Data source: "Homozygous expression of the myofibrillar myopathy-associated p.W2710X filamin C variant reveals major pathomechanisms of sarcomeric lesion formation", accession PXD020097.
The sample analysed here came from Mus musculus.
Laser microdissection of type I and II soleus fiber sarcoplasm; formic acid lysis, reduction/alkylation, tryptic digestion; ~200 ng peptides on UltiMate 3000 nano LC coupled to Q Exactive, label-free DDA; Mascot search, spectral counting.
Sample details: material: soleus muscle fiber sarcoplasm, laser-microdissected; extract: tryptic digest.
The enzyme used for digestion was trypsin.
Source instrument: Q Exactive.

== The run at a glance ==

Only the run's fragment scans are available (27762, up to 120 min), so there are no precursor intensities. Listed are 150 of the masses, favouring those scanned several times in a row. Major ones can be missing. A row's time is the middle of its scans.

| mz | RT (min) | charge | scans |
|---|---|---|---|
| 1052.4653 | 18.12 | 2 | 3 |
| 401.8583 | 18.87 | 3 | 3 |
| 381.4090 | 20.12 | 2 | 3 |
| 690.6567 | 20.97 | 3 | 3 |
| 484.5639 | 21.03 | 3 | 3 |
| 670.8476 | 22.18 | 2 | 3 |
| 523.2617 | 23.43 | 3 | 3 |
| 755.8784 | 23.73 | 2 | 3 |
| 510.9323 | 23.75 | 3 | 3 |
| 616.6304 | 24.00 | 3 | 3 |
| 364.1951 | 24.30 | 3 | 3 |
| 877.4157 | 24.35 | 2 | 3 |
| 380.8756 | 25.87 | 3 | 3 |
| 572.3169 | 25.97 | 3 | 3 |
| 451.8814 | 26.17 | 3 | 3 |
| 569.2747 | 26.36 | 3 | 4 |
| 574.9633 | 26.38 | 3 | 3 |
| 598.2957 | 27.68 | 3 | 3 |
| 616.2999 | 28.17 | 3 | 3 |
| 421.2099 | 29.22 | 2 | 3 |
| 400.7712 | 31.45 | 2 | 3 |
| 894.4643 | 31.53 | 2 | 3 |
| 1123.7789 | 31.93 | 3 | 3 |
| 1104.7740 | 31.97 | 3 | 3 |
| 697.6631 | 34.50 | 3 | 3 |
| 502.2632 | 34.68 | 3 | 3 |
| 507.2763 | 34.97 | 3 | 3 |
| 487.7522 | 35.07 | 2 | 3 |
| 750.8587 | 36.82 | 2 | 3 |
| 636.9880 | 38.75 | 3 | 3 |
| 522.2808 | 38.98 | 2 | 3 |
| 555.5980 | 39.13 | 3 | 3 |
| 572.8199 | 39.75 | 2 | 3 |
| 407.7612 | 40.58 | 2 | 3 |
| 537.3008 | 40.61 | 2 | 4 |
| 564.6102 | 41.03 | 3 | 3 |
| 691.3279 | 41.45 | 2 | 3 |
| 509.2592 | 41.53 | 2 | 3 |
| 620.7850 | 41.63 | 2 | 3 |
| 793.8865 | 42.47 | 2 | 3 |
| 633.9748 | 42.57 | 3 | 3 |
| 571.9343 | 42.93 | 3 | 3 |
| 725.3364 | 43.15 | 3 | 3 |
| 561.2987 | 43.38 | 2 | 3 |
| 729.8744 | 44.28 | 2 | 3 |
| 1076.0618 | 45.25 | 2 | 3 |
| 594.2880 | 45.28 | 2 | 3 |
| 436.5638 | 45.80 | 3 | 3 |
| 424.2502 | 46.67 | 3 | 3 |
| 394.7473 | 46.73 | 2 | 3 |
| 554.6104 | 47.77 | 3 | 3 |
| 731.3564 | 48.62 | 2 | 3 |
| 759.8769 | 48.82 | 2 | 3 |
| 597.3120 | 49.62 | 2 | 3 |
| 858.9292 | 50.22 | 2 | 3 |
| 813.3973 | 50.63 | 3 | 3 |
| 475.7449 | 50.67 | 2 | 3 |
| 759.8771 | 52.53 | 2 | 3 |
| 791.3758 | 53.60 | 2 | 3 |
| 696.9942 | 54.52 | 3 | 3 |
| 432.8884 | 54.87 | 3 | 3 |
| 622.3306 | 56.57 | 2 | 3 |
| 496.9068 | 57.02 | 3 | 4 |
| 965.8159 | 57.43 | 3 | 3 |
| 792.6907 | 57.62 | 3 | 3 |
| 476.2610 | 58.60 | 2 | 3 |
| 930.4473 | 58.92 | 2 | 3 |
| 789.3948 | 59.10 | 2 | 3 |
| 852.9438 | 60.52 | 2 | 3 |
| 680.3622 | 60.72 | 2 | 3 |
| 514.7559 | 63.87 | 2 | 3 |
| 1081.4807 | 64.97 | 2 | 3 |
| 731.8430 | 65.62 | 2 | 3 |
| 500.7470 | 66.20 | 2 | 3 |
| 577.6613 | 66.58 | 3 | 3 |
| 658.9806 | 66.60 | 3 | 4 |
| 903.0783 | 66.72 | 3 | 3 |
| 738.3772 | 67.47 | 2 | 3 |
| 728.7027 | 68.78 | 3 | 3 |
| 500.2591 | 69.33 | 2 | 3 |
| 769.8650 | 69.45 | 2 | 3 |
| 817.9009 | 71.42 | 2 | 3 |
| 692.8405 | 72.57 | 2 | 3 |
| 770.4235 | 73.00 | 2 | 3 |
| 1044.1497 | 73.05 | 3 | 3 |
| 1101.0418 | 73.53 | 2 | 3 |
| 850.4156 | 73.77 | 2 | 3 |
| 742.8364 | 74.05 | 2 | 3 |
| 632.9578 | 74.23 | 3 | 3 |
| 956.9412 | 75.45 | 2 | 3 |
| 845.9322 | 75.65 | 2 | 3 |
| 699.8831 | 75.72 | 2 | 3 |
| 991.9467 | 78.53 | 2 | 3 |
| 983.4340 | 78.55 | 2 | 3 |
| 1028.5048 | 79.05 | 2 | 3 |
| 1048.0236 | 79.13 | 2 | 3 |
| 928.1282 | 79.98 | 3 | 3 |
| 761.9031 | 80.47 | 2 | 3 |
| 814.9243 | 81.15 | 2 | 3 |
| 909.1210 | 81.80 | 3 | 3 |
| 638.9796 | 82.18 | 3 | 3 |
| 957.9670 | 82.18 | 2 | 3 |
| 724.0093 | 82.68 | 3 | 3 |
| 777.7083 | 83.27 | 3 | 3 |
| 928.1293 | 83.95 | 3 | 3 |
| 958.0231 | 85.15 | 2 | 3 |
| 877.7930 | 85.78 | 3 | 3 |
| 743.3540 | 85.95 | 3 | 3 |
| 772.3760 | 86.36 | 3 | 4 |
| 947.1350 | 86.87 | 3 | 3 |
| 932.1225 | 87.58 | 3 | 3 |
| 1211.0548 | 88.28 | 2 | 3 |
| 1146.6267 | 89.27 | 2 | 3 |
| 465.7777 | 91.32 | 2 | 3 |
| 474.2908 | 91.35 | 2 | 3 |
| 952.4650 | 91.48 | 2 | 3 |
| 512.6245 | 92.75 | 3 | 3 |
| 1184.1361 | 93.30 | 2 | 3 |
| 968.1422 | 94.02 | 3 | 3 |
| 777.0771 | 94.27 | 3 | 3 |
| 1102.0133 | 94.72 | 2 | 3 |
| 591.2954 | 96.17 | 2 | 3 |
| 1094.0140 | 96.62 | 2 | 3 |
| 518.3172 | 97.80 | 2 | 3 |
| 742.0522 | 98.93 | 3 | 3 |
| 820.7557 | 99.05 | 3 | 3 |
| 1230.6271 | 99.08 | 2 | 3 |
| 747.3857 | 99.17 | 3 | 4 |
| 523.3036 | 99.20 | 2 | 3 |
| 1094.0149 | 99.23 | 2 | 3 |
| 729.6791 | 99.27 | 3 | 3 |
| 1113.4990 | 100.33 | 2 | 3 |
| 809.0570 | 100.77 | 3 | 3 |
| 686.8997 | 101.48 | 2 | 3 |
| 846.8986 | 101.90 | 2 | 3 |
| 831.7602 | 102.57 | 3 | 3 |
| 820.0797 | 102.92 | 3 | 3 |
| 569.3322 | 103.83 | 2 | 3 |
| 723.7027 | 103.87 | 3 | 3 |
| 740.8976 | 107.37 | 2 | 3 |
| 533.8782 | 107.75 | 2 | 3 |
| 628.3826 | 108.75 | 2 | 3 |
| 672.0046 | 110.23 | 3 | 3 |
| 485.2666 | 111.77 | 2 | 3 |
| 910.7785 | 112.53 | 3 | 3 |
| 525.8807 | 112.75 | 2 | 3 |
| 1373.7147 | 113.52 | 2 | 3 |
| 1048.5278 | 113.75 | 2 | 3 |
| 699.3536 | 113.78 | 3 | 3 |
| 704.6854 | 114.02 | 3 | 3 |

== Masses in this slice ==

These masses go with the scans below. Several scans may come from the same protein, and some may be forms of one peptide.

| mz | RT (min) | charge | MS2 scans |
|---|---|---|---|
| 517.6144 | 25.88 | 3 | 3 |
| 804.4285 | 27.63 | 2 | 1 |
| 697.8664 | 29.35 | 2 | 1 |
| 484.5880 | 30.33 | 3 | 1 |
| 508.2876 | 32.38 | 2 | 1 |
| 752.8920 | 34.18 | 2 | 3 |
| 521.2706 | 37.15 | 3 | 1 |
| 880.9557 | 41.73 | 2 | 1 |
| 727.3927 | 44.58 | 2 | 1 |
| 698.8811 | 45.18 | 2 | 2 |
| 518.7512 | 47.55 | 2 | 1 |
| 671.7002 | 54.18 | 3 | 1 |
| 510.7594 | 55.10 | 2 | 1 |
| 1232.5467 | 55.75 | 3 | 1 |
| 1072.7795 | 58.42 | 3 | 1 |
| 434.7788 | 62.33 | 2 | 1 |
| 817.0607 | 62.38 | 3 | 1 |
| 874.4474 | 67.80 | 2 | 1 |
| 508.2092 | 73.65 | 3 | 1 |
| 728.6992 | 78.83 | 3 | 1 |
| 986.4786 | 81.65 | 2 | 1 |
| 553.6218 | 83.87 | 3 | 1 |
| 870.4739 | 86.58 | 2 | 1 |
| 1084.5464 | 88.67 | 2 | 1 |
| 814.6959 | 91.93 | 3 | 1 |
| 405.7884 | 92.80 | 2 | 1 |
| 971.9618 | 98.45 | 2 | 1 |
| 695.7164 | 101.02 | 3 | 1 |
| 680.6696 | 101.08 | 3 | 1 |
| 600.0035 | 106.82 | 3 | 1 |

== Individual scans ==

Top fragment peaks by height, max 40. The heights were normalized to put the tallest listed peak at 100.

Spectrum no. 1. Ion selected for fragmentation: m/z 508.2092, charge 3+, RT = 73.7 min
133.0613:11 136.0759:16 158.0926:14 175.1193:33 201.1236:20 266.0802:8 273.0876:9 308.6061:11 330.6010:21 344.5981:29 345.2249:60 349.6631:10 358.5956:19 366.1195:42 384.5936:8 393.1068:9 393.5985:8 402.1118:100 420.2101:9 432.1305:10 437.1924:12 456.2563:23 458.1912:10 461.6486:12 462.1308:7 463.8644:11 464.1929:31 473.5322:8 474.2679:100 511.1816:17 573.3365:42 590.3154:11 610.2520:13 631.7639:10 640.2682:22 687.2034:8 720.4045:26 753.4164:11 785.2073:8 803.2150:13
Candidate peptides: unidentified

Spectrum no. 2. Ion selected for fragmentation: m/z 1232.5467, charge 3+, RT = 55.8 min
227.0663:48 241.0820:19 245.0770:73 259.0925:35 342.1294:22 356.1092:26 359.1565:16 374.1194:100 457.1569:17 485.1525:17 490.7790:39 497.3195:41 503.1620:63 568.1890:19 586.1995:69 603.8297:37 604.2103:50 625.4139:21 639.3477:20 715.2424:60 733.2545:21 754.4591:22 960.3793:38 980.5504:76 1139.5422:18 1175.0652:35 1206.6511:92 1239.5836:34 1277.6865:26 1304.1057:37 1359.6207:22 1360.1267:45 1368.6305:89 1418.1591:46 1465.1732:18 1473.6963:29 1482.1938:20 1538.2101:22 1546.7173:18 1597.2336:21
Candidate peptides:
* (ac)-SDEETEQVEEEAQEEEVQEEAPEPEEKPRPK: almost certain, 99%
Source protein: a variant or close relative of Troponin T, fast skeletal muscle (Tnnt3, Q9QZ47)
Explained peaks: b2-H2O = 227.0663, internal-EE-H2O = 241.0820, b2 = 245.0770, internal-EE = 259.0925, b3-H2O = 356.1092, internal-TEQ = 359.1565, b3 = 374.1194, b4-H2O = 485.1525, y8++ = 490.7790, y4 = 497.3195, b4 = 503.1620, b5-H2O = 586.1995, y10++ = 603.8297, b5 = 604.2103, y5 = 625.4139, y11++ = 639.3477, b6-H2O = 715.2424, b6 = 733.2545, y6 = 754.4591, b8 = 960.3793, y8 = 980.5504, y19++ = 1139.5422, y20++ = 1175.0652, y10 = 1206.6511, y21++ = 1239.5836, y11 = 1277.6865, y22++ = 1304.1057, y23-H2O++ = 1359.6207, y23-NH3++ = 1360.1267, y23++ = 1368.6305, y24++ = 1418.1591, y25++ = 1482.1938, y26-NH3++ = 1538.2101, y26++ = 1546.7173, y27++ = 1597.2336

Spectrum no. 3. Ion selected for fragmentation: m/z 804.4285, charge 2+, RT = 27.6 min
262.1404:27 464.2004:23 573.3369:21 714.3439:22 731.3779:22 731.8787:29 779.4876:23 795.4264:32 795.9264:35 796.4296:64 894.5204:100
Candidate peptides:
* (cam)-RKPLNIDHLSDDK: less likely, 30%
Source protein: Troponin T, fast skeletal muscle (Tnnt3, Q9QZ47), if the peptide is right
Explained peaks: y2 = 262.1404, y4 = 464.2004, y6 = 714.3439, b12++ = 731.3779, b12++ M+1 = 731.8787, b6 = 779.4876, precursor-H2O++ = 795.4264, precursor-H2O++ M+1 = 795.9264, precursor-H2O++ M+2 = 796.4296, b7 = 894.5204

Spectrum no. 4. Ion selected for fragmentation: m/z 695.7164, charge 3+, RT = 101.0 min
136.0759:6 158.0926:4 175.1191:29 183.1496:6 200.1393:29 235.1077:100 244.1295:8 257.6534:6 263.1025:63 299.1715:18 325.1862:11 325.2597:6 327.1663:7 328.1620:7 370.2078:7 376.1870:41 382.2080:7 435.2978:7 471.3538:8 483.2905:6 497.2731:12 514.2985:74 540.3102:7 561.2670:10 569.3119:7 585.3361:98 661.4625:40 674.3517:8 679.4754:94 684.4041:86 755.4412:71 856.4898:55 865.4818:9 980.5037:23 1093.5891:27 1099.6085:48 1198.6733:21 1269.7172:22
Candidate peptides:
* DFLAGGIAAAVSK(fo)TAVAPIER: highly likely, 90%
Source protein: ADP/ATP translocase 1 (Slc25a4, P48962)
Explained peaks: y1-NH3 = 158.0926, y1 = 175.1191, a2 = 235.1077, internal-SK(fo) = 244.1295, y4++ = 257.6534, b2 = 263.1025, internal-LAGG = 299.1715, b3 = 376.1870, y4-NH3 = 497.2731, y4 = 514.2985, b6 = 561.2670, y5 = 585.3361, b7 = 674.3517, y6 = 684.4041, y7 = 755.4412, y8 = 856.4898, y10 = 1099.6085, y11 = 1198.6733, y12 = 1269.7172

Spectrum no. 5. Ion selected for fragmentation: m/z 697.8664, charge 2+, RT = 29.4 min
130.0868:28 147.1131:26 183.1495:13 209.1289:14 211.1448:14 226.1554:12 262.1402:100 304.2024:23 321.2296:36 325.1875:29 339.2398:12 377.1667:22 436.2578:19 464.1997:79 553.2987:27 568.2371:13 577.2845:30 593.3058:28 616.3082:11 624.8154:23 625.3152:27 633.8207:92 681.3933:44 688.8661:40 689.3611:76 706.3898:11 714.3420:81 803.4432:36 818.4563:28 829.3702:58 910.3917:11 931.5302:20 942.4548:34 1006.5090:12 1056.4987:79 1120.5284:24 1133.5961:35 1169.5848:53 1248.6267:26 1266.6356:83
Candidate peptides:
* KPLNIDHLSDDK: almost certain, 99%
Source protein: Troponin T, fast skeletal muscle (Tnnt3, Q9QZ47)
Explained peaks: y1-NH3 = 130.0868, y1 = 147.1131, internal-PL-CO = 183.1495, b2-NH3 = 209.1289, internal-PL = 211.1448, b2 = 226.1554, y2 = 262.1402, b3-H2O = 321.2296, internal-PLN = 325.1875, b3 = 339.2398, y3 = 377.1667, b4-NH3 = 436.2578, y4 = 464.1997, internal-PLNID = 553.2987, y5 = 577.2845, b11-NH3++ = 616.3082, b11++ = 624.8154, b11++ M+1 = 625.3152, y11++ = 633.8207, b6 = 681.3933, precursor-H2O++ = 688.8661, precursor-NH3++ = 689.3611, y6 = 714.3420, b7 = 818.4563, y7 = 829.3702, b8 = 931.5302, y8 = 942.4548, y9 = 1056.4987, b10 = 1133.5961, y10 = 1169.5848, b11 = 1248.6267, y11 = 1266.6356

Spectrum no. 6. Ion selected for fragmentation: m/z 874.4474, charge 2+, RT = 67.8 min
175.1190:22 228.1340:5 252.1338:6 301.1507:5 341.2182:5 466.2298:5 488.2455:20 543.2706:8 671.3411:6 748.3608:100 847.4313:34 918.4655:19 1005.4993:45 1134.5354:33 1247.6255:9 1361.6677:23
Candidate peptides:
* LSSVNLESAVPYPTDR: almost certain, 99%
Source protein: Laminin subunit alpha-2 (Lama2, Q60675)
Explained peaks: y1 = 175.1190, internal-NL = 228.1340, internal-SVN = 301.1507, y4 = 488.2455, y6 = 748.3608, y7 = 847.4313, y8 = 918.4655, y9 = 1005.4993, y10 = 1134.5354, y11 = 1247.6255, y12 = 1361.6677

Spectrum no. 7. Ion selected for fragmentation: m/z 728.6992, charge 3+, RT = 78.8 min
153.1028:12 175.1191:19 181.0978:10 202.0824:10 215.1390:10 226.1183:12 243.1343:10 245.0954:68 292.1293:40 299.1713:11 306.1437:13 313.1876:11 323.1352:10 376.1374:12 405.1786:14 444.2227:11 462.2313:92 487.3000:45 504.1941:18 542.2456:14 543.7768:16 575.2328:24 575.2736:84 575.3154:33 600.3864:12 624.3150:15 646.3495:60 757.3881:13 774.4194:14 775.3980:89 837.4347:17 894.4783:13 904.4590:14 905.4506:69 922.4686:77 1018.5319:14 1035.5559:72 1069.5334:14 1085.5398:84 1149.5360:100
Candidate peptides:
* KIEFEQFLPM(ox)MQAISNNK: highly likely, 85%
Source protein: Myosin light chain 1/3, skeletal muscle isoform (Myl1, P05977)
Explained peaks: internal-SN = 202.0824, internal-IE-CO = 215.1390, internal-IE = 243.1343, internal-PM(ox) = 245.0954, internal-QAI = 313.1876, internal-PM(ox)M = 376.1374, internal-FEQ = 405.1786, y4-H2O = 444.2227, y4 = 462.2313, internal-PM(ox)MQ = 504.1941, internal-PM(ox)MQA = 575.2328, y10++ = 575.2736, y5 = 575.3154, y6 = 646.3495, b6-H2O = 757.3881, b6 = 775.3980, a7 = 894.4783, b7-H2O = 904.4590, y8 = 905.4506, b7 = 922.4686, b8-NH3 = 1018.5319, b8 = 1035.5559, y10-CH4SO = 1085.5398, y10 = 1149.5360

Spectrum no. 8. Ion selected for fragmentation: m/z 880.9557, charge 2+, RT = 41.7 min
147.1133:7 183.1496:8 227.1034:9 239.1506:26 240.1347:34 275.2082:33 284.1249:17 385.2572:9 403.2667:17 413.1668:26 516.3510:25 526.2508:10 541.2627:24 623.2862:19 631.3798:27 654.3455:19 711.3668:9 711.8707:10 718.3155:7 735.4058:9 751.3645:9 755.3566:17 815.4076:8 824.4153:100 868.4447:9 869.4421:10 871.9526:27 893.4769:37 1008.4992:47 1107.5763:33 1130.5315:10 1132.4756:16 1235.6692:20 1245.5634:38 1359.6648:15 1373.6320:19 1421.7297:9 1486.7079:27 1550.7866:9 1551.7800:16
Candidate peptides:
* IPEGEKVDFDDIQKK: almost certain, 99%
Source protein: Troponin T, fast skeletal muscle (Tnnt3, Q9QZ47)
Explained peaks: y1 = 147.1133, a2 = 183.1496, internal-PE = 227.1034, y2 = 275.2082, internal-PEG = 284.1249, y3-H2O = 385.2572, y3 = 403.2667, internal-PEGE = 413.1668, y4 = 516.3510, b5 = 526.2508, internal-PEGEK = 541.2627, b11++ = 623.2862, y5 = 631.3798, b6 = 654.3455, y12++ = 711.3668, y12++ M+1 = 711.8707, b7-H2O = 735.4058, y14-H2O++ = 815.4076, y14++ = 824.4153, b8 = 868.4447, b8 M+1 = 869.4421, precursor-H2O++ = 871.9526, y7 = 893.4769, y8 = 1008.4992, y9 = 1107.5763, b10 = 1130.5315, y10 = 1235.6692, b11 = 1245.5634, y12 = 1421.7297, b13 = 1486.7079, y13 = 1550.7866, y13 M+1 = 1551.7800

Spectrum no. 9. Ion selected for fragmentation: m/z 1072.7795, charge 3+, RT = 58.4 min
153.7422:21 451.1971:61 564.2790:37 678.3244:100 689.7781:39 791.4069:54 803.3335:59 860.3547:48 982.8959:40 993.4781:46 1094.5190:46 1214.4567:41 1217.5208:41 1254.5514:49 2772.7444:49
Candidate peptides:
* C(cam)PPGFTQ(-nh3)HHTAC(cam)IDNNEC(cam)TSDINLC(cam)GSK: less likely, 30%
Source protein: Fibrillin-1 (Fbn1, Q61554), if the peptide is right
Explained peaks: y4 = 451.1971, y5 = 564.2790, y6 = 678.3244, y7 = 791.4069, b14++ = 803.3335, b15++ = 860.3547, y9 = 993.4781, y10 = 1094.5190, b11 = 1217.5208, y11 = 1254.5514

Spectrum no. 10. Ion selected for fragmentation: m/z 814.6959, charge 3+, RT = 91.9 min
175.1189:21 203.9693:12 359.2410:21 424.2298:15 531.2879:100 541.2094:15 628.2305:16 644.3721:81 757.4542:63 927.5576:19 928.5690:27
Candidate peptides:
* EGAEC(cam)VFC(cam)GDEC(cam)TGLLLGDLAR: highly likely, 90%
Source protein: Laminin subunit alpha-2 (Lama2, Q60675)
Explained peaks: y1 = 175.1189, y3 = 359.2410, y5 = 531.2879, y6 = 644.3721, y7 = 757.4542, y9 = 927.5576

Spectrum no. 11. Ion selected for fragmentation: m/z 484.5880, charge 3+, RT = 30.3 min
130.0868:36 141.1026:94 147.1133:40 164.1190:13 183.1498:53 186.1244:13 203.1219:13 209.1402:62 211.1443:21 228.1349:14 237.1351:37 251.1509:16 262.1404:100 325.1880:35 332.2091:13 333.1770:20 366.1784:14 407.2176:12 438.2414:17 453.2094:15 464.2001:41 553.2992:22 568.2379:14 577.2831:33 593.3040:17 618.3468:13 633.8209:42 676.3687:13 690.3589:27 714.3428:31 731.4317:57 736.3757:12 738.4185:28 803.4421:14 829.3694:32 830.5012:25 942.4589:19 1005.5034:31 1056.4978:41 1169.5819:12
Against scan 5, the neutral mass is about 57.02 Da heavier. Recurring here: scan 5's y4, y5, y6, y7, y8, y9, y10 and y11++. Moved by the same mass: that scan's b6 to 738.4185.
Candidate peptides:
* (cam)-KPLNIDHLSDDK: highly likely, 85%
* K(cam)PLNIDHLSDDK: less likely, 5%
Source protein: Troponin T, fast skeletal muscle (Tnnt3, Q9QZ47)
Explained peaks under the best match: y1-NH3 = 130.0868, y1 = 147.1133, internal-PL-CO = 183.1498, b1 = 186.1244, internal-PL = 211.1443, internal-LN = 228.1349, internal-HL = 251.1509, y2 = 262.1404, internal-PLN = 325.1880, internal-IDH = 366.1784, b7++ = 438.2414, internal-DHLS = 453.2094, y4 = 464.2001, internal-PLNID = 553.2992, y5 = 577.2831, y11++ = 633.8209, internal-PLNIDH = 690.3589, y6 = 714.3428, b6 = 738.4185, y7 = 829.3694, y8 = 942.4589, y9 = 1056.4978, y10 = 1169.5819

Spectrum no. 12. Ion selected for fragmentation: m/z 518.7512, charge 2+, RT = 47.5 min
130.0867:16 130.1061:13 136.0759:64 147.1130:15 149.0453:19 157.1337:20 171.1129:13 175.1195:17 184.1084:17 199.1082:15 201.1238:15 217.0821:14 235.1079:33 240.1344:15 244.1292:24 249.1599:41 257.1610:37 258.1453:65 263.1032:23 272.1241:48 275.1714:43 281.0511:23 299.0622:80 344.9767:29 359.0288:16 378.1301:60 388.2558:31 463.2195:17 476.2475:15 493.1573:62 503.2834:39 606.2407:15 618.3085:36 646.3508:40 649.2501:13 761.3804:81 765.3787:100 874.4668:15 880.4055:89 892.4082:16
Candidate peptides:
* (cam)-VDFDDIQK: highly likely, 90%
Source protein: Troponin T, fast skeletal muscle (Tnnt3, Q9QZ47)
Explained peaks: y1-NH3 = 130.0867, y1 = 147.1130, a2 = 244.1292, y2-H2O = 257.1610, y2-NH3 = 258.1453, b2 = 272.1241, y2 = 275.1714, internal-DFD = 378.1301, y3 = 388.2558, internal-DFDD = 493.1573, y4 = 503.2834, y5 = 618.3085, b5 = 649.2501, y6 = 765.3787, y7 = 880.4055

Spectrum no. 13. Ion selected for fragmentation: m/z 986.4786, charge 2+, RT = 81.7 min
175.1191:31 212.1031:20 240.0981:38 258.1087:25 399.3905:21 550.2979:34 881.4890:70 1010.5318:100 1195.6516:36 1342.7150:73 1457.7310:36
Candidate peptides:
* EQQEDFK(cam)EAFLLFDR: more likely than not, 75%
Source protein: Myosin light chain 1/3, skeletal muscle isoform (Myl1, P05977), if the peptide is right
Explained peaks: y1 = 175.1191, b2-H2O = 240.0981, b2 = 258.1087, y4 = 550.2979, y7 = 881.4890, y8 = 1010.5318, y9 = 1195.6516, y10 = 1342.7150, y11 = 1457.7310

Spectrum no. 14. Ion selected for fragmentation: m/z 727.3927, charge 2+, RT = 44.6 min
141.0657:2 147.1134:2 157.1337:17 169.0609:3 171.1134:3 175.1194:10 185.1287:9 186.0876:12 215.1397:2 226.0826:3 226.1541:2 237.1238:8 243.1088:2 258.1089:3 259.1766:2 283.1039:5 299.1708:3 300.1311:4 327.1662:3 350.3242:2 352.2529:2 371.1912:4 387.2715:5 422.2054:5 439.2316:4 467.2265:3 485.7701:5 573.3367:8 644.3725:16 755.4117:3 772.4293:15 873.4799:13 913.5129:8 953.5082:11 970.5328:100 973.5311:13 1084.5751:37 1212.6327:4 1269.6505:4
Candidate peptides:
* ALGQNPTQAE(cam)VLR: highly likely, 90%
Source protein: Myosin light chain 3 (Myl3, P09542)
Explained peaks: a2 = 157.1337, internal-LG = 171.1134, y1 = 175.1194, b2 = 185.1287, internal-GQ = 186.0876, internal-QN = 243.1088, internal-AE(cam) = 258.1089, internal-LGQ = 299.1708, internal-GQN = 300.1311, internal-PTQ = 327.1662, y3 = 387.2715, b5-NH3 = 467.2265, y8++ = 485.7701, y4 = 573.3367, y5 = 644.3725, y6-NH3 = 755.4117, y6 = 772.4293, y7 = 873.4799, y8-NH3 = 953.5082, y8 = 970.5328, y9 = 1084.5751, y10 = 1212.6327, y11 = 1269.6505

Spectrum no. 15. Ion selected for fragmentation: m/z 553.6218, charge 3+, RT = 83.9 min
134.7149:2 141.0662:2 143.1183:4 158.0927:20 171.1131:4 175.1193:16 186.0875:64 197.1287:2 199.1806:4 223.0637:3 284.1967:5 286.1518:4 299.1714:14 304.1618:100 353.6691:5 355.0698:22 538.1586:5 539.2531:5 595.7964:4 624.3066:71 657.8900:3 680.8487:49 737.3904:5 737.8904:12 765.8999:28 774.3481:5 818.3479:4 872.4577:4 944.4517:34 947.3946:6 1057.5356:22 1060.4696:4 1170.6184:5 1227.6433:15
Candidate peptides:
* GQLVLSSNPFPGASER: highly likely, 85%
Source protein: m7GpppN-mRNA hydrolase NUDT17 (Nudt17, Q9CWD3)
Explained peaks: a2 = 158.0927, y1 = 175.1193, b2 = 186.0875, y2-H2O = 286.1518, b3 = 299.1714, y2 = 304.1618, y13++ = 680.8487, y14++ = 737.3904

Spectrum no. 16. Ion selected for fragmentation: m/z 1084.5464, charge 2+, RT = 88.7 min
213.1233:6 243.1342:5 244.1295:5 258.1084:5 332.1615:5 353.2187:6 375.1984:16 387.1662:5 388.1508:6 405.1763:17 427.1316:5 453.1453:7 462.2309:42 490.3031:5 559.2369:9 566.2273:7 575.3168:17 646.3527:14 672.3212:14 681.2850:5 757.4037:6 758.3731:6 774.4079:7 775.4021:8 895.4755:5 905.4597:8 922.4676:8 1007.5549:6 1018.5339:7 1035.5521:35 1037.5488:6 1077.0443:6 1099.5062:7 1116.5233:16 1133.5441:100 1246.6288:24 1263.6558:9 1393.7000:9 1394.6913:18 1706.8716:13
Relative to scan 7, the neutral mass is about 16.00 Da lighter. The peaks in common include that scan's b6, b7, b8, y4, y5, y6 and y8. Shifted by that mass: scan 7's y10 to 1133.5441.
Candidate peptides:
* KIEFEQFLPMMQAISNNK: almost certain, 99%
Source protein: Myosin light chain 1/3, skeletal muscle isoform (Myl1, P05977)
Explained peaks: internal-IE = 243.1342, y2-NH3 = 244.1295, internal-EQ = 258.1084, b3-H2O = 353.2187, y3 = 375.1984, internal-FEQ-H2O = 387.1662, internal-FEQ = 405.1763, y4 = 462.2309, internal-PMMQA = 559.2369, y5 = 575.3168, y6 = 646.3527, internal-PMMQAI = 672.3212, b6-NH3 = 758.3731, y7 = 774.4079, b6 = 775.4021, y8 = 905.4597, b7 = 922.4676, a8 = 1007.5549, b8-NH3 = 1018.5339, b8 = 1035.5521, y10-NH3 = 1116.5233, y10 = 1133.5441, y11 = 1246.6288, b10 = 1263.6558, y12 = 1393.7000, b11 = 1394.6913, b14 = 1706.8716

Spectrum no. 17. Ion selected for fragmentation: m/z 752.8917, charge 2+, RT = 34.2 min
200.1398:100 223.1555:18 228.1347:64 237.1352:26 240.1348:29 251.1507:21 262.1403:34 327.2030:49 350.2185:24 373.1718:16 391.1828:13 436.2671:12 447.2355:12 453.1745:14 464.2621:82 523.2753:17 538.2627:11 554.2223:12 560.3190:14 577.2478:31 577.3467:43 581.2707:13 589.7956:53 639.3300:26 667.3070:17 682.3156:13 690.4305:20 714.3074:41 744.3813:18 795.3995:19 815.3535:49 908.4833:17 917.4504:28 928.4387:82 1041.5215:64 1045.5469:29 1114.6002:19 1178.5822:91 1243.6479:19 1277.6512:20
Candidate peptides:
* NLVHIITHGEEKD: almost certain, 99%
Source protein: Myosin regulatory light chain 2, ventricular/cardiac muscle isoform (Myl2, P51667)
Explained peaks: a2 = 200.1398, internal-HI-CO = 223.1555, b2 = 228.1347, internal-VH = 237.1352, internal-HI = 251.1507, y2 = 262.1403, b3 = 327.2030, internal-LVH = 350.2185, y3-H2O = 373.1718, y3 = 391.1828, a4 = 436.2671, b4-NH3 = 447.2355, internal-HGEE = 453.1745, b4 = 464.2621, b5-NH3 = 560.3190, y5 = 577.2478, b5 = 577.3467, y10++ = 589.7956, y11++ = 639.3300, b6 = 690.4305, y6 = 714.3074, precursor-NH3++ = 744.3813, y7 = 815.3535, y8 = 928.4387, y9 = 1041.5215, b10 = 1114.6002, y10 = 1178.5822, b11 = 1243.6479, y11 = 1277.6512

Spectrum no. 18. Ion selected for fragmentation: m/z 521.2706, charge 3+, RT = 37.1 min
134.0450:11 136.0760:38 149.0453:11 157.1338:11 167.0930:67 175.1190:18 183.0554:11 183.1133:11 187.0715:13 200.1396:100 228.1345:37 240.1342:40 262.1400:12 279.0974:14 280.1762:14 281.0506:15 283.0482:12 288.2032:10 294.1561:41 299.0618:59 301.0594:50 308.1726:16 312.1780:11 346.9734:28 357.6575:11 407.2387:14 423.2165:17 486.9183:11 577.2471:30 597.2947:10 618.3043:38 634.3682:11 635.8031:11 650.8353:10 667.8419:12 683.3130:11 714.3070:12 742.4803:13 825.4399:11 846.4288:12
Against scan 17, the neutral mass is about 57.02 Da heavier. Shared peaks include scan 17's b2, y2, y5 and y6. Shifted by that mass, divided by the ion's charge: scan 17's b5 to 634.3682, y10++ to 618.3043, y11++ to 667.8419.
Candidate peptides:
* NLVH(cam)IITHGEEKD: more likely than not, 70%
Source protein: Myosin regulatory light chain 2, ventricular/cardiac muscle isoform (Myl2, P51667), if the peptide is right
Explained peaks: y1 = 134.0450, a2 = 200.1396, b2 = 228.1345, y2 = 262.1400, y6++ = 357.6575, internal-LVH(cam) = 407.2387, y5 = 577.2471, y10++ = 618.3043, b5 = 634.3682, b11++ = 650.8353, y11++ = 667.8419, y6 = 714.3070

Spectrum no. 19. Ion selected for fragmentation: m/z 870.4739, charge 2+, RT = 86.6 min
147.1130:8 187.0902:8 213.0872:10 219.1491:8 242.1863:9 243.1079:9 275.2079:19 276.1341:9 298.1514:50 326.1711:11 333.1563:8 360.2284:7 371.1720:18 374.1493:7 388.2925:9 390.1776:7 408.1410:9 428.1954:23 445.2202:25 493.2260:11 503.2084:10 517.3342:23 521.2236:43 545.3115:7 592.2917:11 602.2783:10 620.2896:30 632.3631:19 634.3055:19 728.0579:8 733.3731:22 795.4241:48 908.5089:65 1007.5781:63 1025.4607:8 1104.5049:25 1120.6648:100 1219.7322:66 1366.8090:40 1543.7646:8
Candidate peptides:
* GMGGAFVLVLYDEIKK: almost certain, 99%
Source protein: ADP/ATP translocase 1 (Slc25a4, P48962) (or a close relative)
Explained peaks: y1 = 147.1130, internal-IK = 242.1863, y2 = 275.2079, internal-GAF = 276.1341, internal-GGAF = 333.1563, internal-FVL = 360.2284, b5 = 374.1493, y3 = 388.2925, internal-YDE = 408.1410, a6 = 493.2260, b6-H2O = 503.2084, y4 = 517.3342, b6 = 521.2236, a7 = 592.2917, b7-H2O = 602.2783, b7 = 620.2896, y5 = 632.3631, b8 = 733.3731, y6 = 795.4241, y7 = 908.5089, y8 = 1007.5781, y9 = 1120.6648, y10 = 1219.7322, y11 = 1366.8090

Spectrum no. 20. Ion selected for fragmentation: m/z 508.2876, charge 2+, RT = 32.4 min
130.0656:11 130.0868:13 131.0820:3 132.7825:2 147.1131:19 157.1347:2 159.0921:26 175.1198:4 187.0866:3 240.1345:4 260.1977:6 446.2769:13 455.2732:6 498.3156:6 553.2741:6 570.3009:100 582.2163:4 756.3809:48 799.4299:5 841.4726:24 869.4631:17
Candidate peptides:
* RVAQDWLK: more likely than not, 75%
Explained peaks: y1-NH3 = 130.0868, y1 = 147.1131, Imm-W = 159.0921, y2 = 260.1977, y3 = 446.2769, b4 = 455.2732, b5-NH3 = 553.2741, b5 = 570.3009, b6 = 756.3809, a7 = 841.4726, b7 = 869.4631

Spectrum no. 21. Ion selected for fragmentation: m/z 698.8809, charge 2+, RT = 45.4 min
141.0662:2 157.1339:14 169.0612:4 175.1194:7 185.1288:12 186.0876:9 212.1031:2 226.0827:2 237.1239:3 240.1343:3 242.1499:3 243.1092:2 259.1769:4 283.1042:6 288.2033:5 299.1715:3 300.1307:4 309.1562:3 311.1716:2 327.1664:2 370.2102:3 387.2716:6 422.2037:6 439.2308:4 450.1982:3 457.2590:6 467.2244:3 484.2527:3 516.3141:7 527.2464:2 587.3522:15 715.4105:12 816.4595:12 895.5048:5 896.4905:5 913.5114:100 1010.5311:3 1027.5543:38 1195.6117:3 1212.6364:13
Against scan 14, the neutral mass is about 57.02 Da lighter. The peaks in common include that scan's b2, y1 and y3. Shifted by that mass: scan 14's y4 to 516.3141, y5 to 587.3522, y6 to 715.4105, y7 to 816.4595, y8 to 913.5114.
Candidate peptides:
* ALGQNPTQAEVLR: almost certain, 99%
Source protein: Myosin light chain 3 (Myl3, P09542)
Explained peaks: a2 = 157.1339, y1 = 175.1194, b2 = 185.1288, internal-GQ = 186.0876, internal-NP = 212.1031, b3 = 242.1499, internal-QN = 243.1092, y2 = 288.2033, internal-LGQ = 299.1715, internal-GQN = 300.1307, internal-PTQ-H2O = 309.1562, internal-PTQ = 327.1664, b4 = 370.2102, y3 = 387.2716, y8++ = 457.2590, b5-NH3 = 467.2244, b5 = 484.2527, y4 = 516.3141, internal-PTQAE = 527.2464, y5 = 587.3522, y6 = 715.4105, y7 = 816.4595, y8-H2O = 895.5048, y8-NH3 = 896.4905, y8 = 913.5114, y9-NH3 = 1010.5311, y9 = 1027.5543, y11-NH3 = 1195.6117, y11 = 1212.6364

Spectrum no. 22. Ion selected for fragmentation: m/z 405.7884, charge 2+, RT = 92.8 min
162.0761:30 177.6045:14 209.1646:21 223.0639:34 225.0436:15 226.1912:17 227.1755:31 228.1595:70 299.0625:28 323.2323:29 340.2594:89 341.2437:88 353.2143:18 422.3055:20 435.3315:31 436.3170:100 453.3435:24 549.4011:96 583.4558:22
Candidate peptides: no reliable match

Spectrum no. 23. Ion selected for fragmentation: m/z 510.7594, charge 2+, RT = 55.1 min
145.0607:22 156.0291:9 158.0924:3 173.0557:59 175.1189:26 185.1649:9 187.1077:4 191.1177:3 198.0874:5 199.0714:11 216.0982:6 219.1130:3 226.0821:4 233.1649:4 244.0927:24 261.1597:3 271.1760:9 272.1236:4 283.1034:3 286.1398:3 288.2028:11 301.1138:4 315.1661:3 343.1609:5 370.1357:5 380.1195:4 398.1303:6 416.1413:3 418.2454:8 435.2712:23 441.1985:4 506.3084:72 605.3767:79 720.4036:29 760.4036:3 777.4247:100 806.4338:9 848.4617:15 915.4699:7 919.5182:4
Candidate peptides:
* DGQDAVFLR: highly likely, 95%
Source protein: Alpha-1-syntrophin (Snta1, Q61234)
Explained peaks: a2 = 145.0607, y1-NH3 = 158.0924, b2 = 173.0557, y1 = 175.1189, internal-QD-CO = 216.0982, internal-FL-CO = 233.1649, internal-QD = 244.0927, internal-FL = 261.1597, y2-NH3 = 271.1760, b3-H2O = 283.1034, internal-DAV = 286.1398, y2 = 288.2028, b3 = 301.1138, b4-H2O = 398.1303, b4 = 416.1413, y3-NH3 = 418.2454, y3 = 435.2712, y5 = 605.3767, y6 = 720.4036, y7 = 848.4617

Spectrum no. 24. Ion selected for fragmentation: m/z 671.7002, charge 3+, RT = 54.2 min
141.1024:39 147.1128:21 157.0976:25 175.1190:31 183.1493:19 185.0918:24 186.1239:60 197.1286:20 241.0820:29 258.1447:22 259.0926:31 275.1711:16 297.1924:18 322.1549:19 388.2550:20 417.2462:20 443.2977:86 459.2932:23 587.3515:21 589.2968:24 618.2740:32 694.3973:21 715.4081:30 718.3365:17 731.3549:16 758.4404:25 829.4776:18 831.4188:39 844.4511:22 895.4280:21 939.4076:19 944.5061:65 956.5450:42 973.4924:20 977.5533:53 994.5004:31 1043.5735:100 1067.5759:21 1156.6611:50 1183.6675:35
Candidate peptides: unidentified
Part of the spectrum fits: QLEEEQQALQK (2+, m/z 672.34): y1 = 147.1128, y2 = 275.1711, y3 = 388.2550, y4 = 459.2932, y5 = 587.3515, y6 = 715.4081, y7 = 844.4511, y8 = 973.4924

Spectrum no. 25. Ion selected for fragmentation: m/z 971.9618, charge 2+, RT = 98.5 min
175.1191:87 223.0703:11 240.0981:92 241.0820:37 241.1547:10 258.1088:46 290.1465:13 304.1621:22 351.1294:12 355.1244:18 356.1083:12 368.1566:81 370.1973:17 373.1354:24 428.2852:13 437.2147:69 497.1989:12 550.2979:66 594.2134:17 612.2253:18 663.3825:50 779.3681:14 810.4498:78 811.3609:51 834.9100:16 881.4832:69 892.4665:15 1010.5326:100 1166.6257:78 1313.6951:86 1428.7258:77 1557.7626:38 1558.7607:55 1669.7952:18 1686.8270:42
Candidate peptides:
* EQQEDFK(fo)EAFLLFDR: highly likely, 90%
Source protein: Myosin light chain 1/3, skeletal muscle isoform (Myl1, P05977)
Explained peaks: y1 = 175.1191, b2-H2O = 240.0981, b2-NH3 = 241.0820, b2 = 258.1088, y2 = 290.1465, internal-QED-H2O = 355.1244, b3-H2O = 368.1566, internal-QED = 373.1354, y3 = 437.2147, b4-H2O = 497.1989, y4 = 550.2979, b5-H2O = 612.2253, y5 = 663.3825, y6 = 810.4498, y13-NH3++ = 834.9100, y7 = 881.4832, y8 = 1010.5326, y9 = 1166.6257, y10 = 1313.6951, y11 = 1428.7258, y12 = 1557.7626, y12 M+1 = 1558.7607

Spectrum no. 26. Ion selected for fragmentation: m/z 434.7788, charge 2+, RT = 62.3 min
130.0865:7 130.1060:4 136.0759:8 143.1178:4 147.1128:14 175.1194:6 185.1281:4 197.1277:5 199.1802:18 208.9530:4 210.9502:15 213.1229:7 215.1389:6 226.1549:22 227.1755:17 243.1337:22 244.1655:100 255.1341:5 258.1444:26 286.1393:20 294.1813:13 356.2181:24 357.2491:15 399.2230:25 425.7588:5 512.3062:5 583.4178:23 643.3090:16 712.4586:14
Candidate peptides:
* (cam)-VELLLPK: about even, 45%
* (cam)-VEILIPK: about even, 45%
Source protein: Mitochondrial pyruvate carrier 2 (Mpc2, Q9D023) (or a close relative)
Explained peaks under the best match: y1-NH3 = 130.0865, y1 = 147.1128, internal-LL-CO = 199.1802, internal-EL-CO = 215.1389, y2-H2O = 226.1549, internal-LL = 227.1755, internal-EL = 243.1337, y2 = 244.1655, a2 = 258.1444, b2 = 286.1393, internal-ELL = 356.2181, y3 = 357.2491, b3 = 399.2230, b4 = 512.3062, y5 = 583.4178, y6 = 712.4586

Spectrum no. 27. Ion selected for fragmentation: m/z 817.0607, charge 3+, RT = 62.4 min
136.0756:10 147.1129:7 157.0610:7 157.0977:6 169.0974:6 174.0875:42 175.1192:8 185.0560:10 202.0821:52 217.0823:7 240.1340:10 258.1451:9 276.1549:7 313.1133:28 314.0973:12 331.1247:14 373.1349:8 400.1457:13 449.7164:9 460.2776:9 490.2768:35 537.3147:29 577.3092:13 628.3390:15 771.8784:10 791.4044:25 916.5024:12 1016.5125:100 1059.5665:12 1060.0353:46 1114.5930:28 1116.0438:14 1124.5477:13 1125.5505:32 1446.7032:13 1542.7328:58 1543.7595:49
Candidate peptides:
* NSESPAAIHPC(cam)GNPTVIEDALEK: highly likely, 90%
Source protein: Leiomodin-2 (Lmod2, Q3UHZ5)
Explained peaks: y1 = 147.1129, internal-PA = 169.0974, a2 = 174.0875, b2-NH3 = 185.0560, b2 = 202.0821, internal-SE = 217.0823, internal-PAA = 240.1340, y2-H2O = 258.1451, y2 = 276.1549, b3-H2O = 313.1133, b3-NH3 = 314.0973, b3 = 331.1247, b4-H2O = 400.1457, y4 = 460.2776, internal-PAAIH = 490.2768, y14++ = 771.8784, y8 = 916.5024, y19++ = 1016.5125, y20++ = 1060.0353, y10 = 1114.5930, y21-NH3++ = 1116.0438, y21++ = 1124.5477, y14 = 1542.7328

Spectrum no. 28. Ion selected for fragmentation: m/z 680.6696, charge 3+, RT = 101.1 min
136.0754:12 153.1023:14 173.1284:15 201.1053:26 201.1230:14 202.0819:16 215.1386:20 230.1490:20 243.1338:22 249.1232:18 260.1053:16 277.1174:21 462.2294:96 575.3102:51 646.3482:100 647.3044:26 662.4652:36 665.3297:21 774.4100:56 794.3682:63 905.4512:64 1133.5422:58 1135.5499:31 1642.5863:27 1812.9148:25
Relative to scan 16, the neutral mass is about 128.09 Da lighter. The peaks in common include that scan's y4, y5, y6, y7, y8 and y10. Shifted by that mass: scan 16's b6 to 647.3044 (b5 here), b7 to 794.3682 (b6 here), b10 to 1135.5499 (b9 here).
Candidate peptides:
* IEFEQFLPMMQAISNNK: almost certain, 99%
Source protein: Myosin light chain 1/3, skeletal muscle isoform (Myl1, P05977)
Explained peaks: internal-IS-CO = 173.1284, internal-IS = 201.1230, internal-SN = 202.0819, a2 = 215.1386, b2 = 243.1338, internal-EF-CO = 249.1232, internal-MQ = 260.1053, internal-EF = 277.1174, y4 = 462.2294, y5 = 575.3102, y6 = 646.3482, b5 = 647.3044, y7 = 774.4100, b6 = 794.3682, y8 = 905.4512, y10 = 1133.5422, b9 = 1135.5499

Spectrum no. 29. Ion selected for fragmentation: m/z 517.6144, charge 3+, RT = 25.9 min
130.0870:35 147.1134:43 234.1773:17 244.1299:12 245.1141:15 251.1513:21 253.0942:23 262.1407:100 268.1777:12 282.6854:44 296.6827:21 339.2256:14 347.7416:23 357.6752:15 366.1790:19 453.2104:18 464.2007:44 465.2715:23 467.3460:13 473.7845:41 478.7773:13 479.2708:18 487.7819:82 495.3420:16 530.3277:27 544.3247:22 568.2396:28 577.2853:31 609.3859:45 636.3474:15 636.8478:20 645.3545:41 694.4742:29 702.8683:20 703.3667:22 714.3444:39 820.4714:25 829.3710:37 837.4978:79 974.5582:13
Relative to scan 11, this peptide measures about 99.08 Da heavier. The peaks in common include that scan's y1, y2, y4, y5, y6 and y7. Shifted by that mass, divided by the ion's charge: that scan's b6 to 837.4978 (b7 here), b7++ to 487.7819 (b8++ here).
Candidate peptides:
* RKPLNIDHLSDDK: almost certain, 99%
Source protein: Troponin T, fast skeletal muscle (Tnnt3, Q9QZ47)
Explained peaks: y1-NH3 = 130.0870, y1 = 147.1134, y2-H2O = 244.1299, y2-NH3 = 245.1141, internal-HL = 251.1513, internal-DH = 253.0942, y2 = 262.1407, b2-NH3 = 268.1777, b5-NH3++ = 296.6827, y6++ = 357.6752, internal-IDH = 366.1790, internal-DHLS = 453.2104, y4 = 464.2007, a4 = 467.3460, b8-H2O++ = 478.7773, b8-NH3++ = 479.2708, b8++ = 487.7819, b4 = 495.3420, b9++ = 544.3247, y5 = 577.2853, b5 = 609.3859, b11-H2O++ = 636.3474, b11-H2O++ M+1 = 636.8478, b11++ = 645.3545, b12++ = 702.8683, b12++ M+1 = 703.3667, y6 = 714.3444, b7-NH3 = 820.4714, y7 = 829.3710, b7 = 837.4978, b8 = 974.5582

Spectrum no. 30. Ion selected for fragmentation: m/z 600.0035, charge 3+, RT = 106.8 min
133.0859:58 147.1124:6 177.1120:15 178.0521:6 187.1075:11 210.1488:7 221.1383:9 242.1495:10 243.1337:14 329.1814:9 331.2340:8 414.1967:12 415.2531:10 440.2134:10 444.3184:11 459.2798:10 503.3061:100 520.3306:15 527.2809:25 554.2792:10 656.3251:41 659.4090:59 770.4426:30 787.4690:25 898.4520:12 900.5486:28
Candidate peptides:
* (fo)-TVQGLEIELQSQLALK: highly likely, 85%
Source protein: Keratin, type I cytoskeletal 10 (Krt10, P02535) (or a close relative), a common contaminant
Explained peaks: y1 = 147.1124, internal-LQ = 242.1495, internal-LE = 243.1337, a3 = 329.1814, y3 = 331.2340, b4 = 414.1967, y4 = 444.3184, b5 = 527.2809, b6 = 656.3251, y6 = 659.4090, y7-NH3 = 770.4426, y7 = 787.4690, b8 = 898.4520, y8 = 900.5486

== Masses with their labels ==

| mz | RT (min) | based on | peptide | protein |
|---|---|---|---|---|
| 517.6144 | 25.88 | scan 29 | RKPLNIDHLSDDK | Tnnt3 |
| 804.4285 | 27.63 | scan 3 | (cam)-RKPLNIDHLSDDK (only a guess) | Tnnt3, if the peptide is right |
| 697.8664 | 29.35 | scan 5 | KPLNIDHLSDDK | Tnnt3 |
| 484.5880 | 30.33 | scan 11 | (cam)-KPLNIDHLSDDK (site uncertain) | Tnnt3 |
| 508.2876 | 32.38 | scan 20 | RVAQDWLK (uncertain) | - |
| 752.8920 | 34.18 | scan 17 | NLVHIITHGEEKD | Myl2 |
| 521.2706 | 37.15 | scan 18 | NLVH(cam)IITHGEEKD (uncertain) | Myl2, if the peptide is right |
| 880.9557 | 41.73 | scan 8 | IPEGEKVDFDDIQKK | Tnnt3 |
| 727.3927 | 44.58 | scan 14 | ALGQNPTQAE(cam)VLR | Myl3 |
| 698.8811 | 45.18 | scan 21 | ALGQNPTQAEVLR | Myl3 |
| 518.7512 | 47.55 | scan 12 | (cam)-VDFDDIQK | Tnnt3 |
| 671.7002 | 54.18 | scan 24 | no label | - |
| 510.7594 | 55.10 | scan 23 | DGQDAVFLR | Snta1 |
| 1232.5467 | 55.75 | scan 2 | (ac)-SDEETEQVEEEAQEEEVQEEAPEPEEKPRPK | a variant or close relative of Tnnt3 |
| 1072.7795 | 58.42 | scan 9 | C(cam)PPGFTQ(-nh3)HHTAC(cam)IDNNEC(cam)TSDINLC(cam)GSK (only a guess) | Fbn1, if the peptide is right |
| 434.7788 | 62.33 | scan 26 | (cam)-VELLLPK (I or L uncertain) | Mpc2 (or a close relative) |
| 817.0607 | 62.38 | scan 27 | NSESPAAIHPC(cam)GNPTVIEDALEK | Lmod2 |
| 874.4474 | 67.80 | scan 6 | LSSVNLESAVPYPTDR | Lama2 |
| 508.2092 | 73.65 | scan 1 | no label | - |
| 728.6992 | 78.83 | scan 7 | KIEFEQFLPM(ox)MQAISNNK | Myl1 |
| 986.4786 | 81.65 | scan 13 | EQQEDFK(cam)EAFLLFDR (uncertain) | Myl1, if the peptide is right |
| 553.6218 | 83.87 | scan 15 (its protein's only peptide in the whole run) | GQLVLSSNPFPGASER | Nudt17 (rests on one peptide) |
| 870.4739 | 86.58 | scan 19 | GMGGAFVLVLYDEIKK | Slc25a4 (or a close relative) |
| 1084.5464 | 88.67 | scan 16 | KIEFEQFLPMMQAISNNK | Myl1 |
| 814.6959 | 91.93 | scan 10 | EGAEC(cam)VFC(cam)GDEC(cam)TGLLLGDLAR | Lama2 |
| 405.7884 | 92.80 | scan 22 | no label | - |
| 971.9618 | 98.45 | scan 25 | EQQEDFK(fo)EAFLLFDR | Myl1 |
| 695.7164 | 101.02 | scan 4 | DFLAGGIAAAVSK(fo)TAVAPIER | Slc25a4 |
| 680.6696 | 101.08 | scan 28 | IEFEQFLPMMQAISNNK | Myl1 |
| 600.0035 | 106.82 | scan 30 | (fo)-TVQGLEIELQSQLALK | Krt10 (or a close relative), a contaminant |

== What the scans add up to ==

- Scans 2, 5, 8, 11, 12 and 29: 5 peptides of Troponin T, fast skeletal muscle (Tnnt3, Q9QZ47) or of its close relatives. Scan 3 may belong here too.
- Scans 4 and 19: 2 peptides of ADP/ATP translocase 1 (Slc25a4, P48962). These scans cover residues 11-31 and 281-296 of its 298 residues. 1 of the peptides could also come from a close relative.
- Scans 6 and 10: 2 peptides of Laminin subunit alpha-2 (Lama2, Q60675). These scans cover residues 696-711 and 1563-1584 of its 3118 residues.
- Scans 7, 16, 25 and 28: 3 peptides of Myosin light chain 1/3, skeletal muscle isoform (Myl1, P05977). These scans cover residues 44-58 and 101-118 of its 188 residues. Scan 13 may belong here too.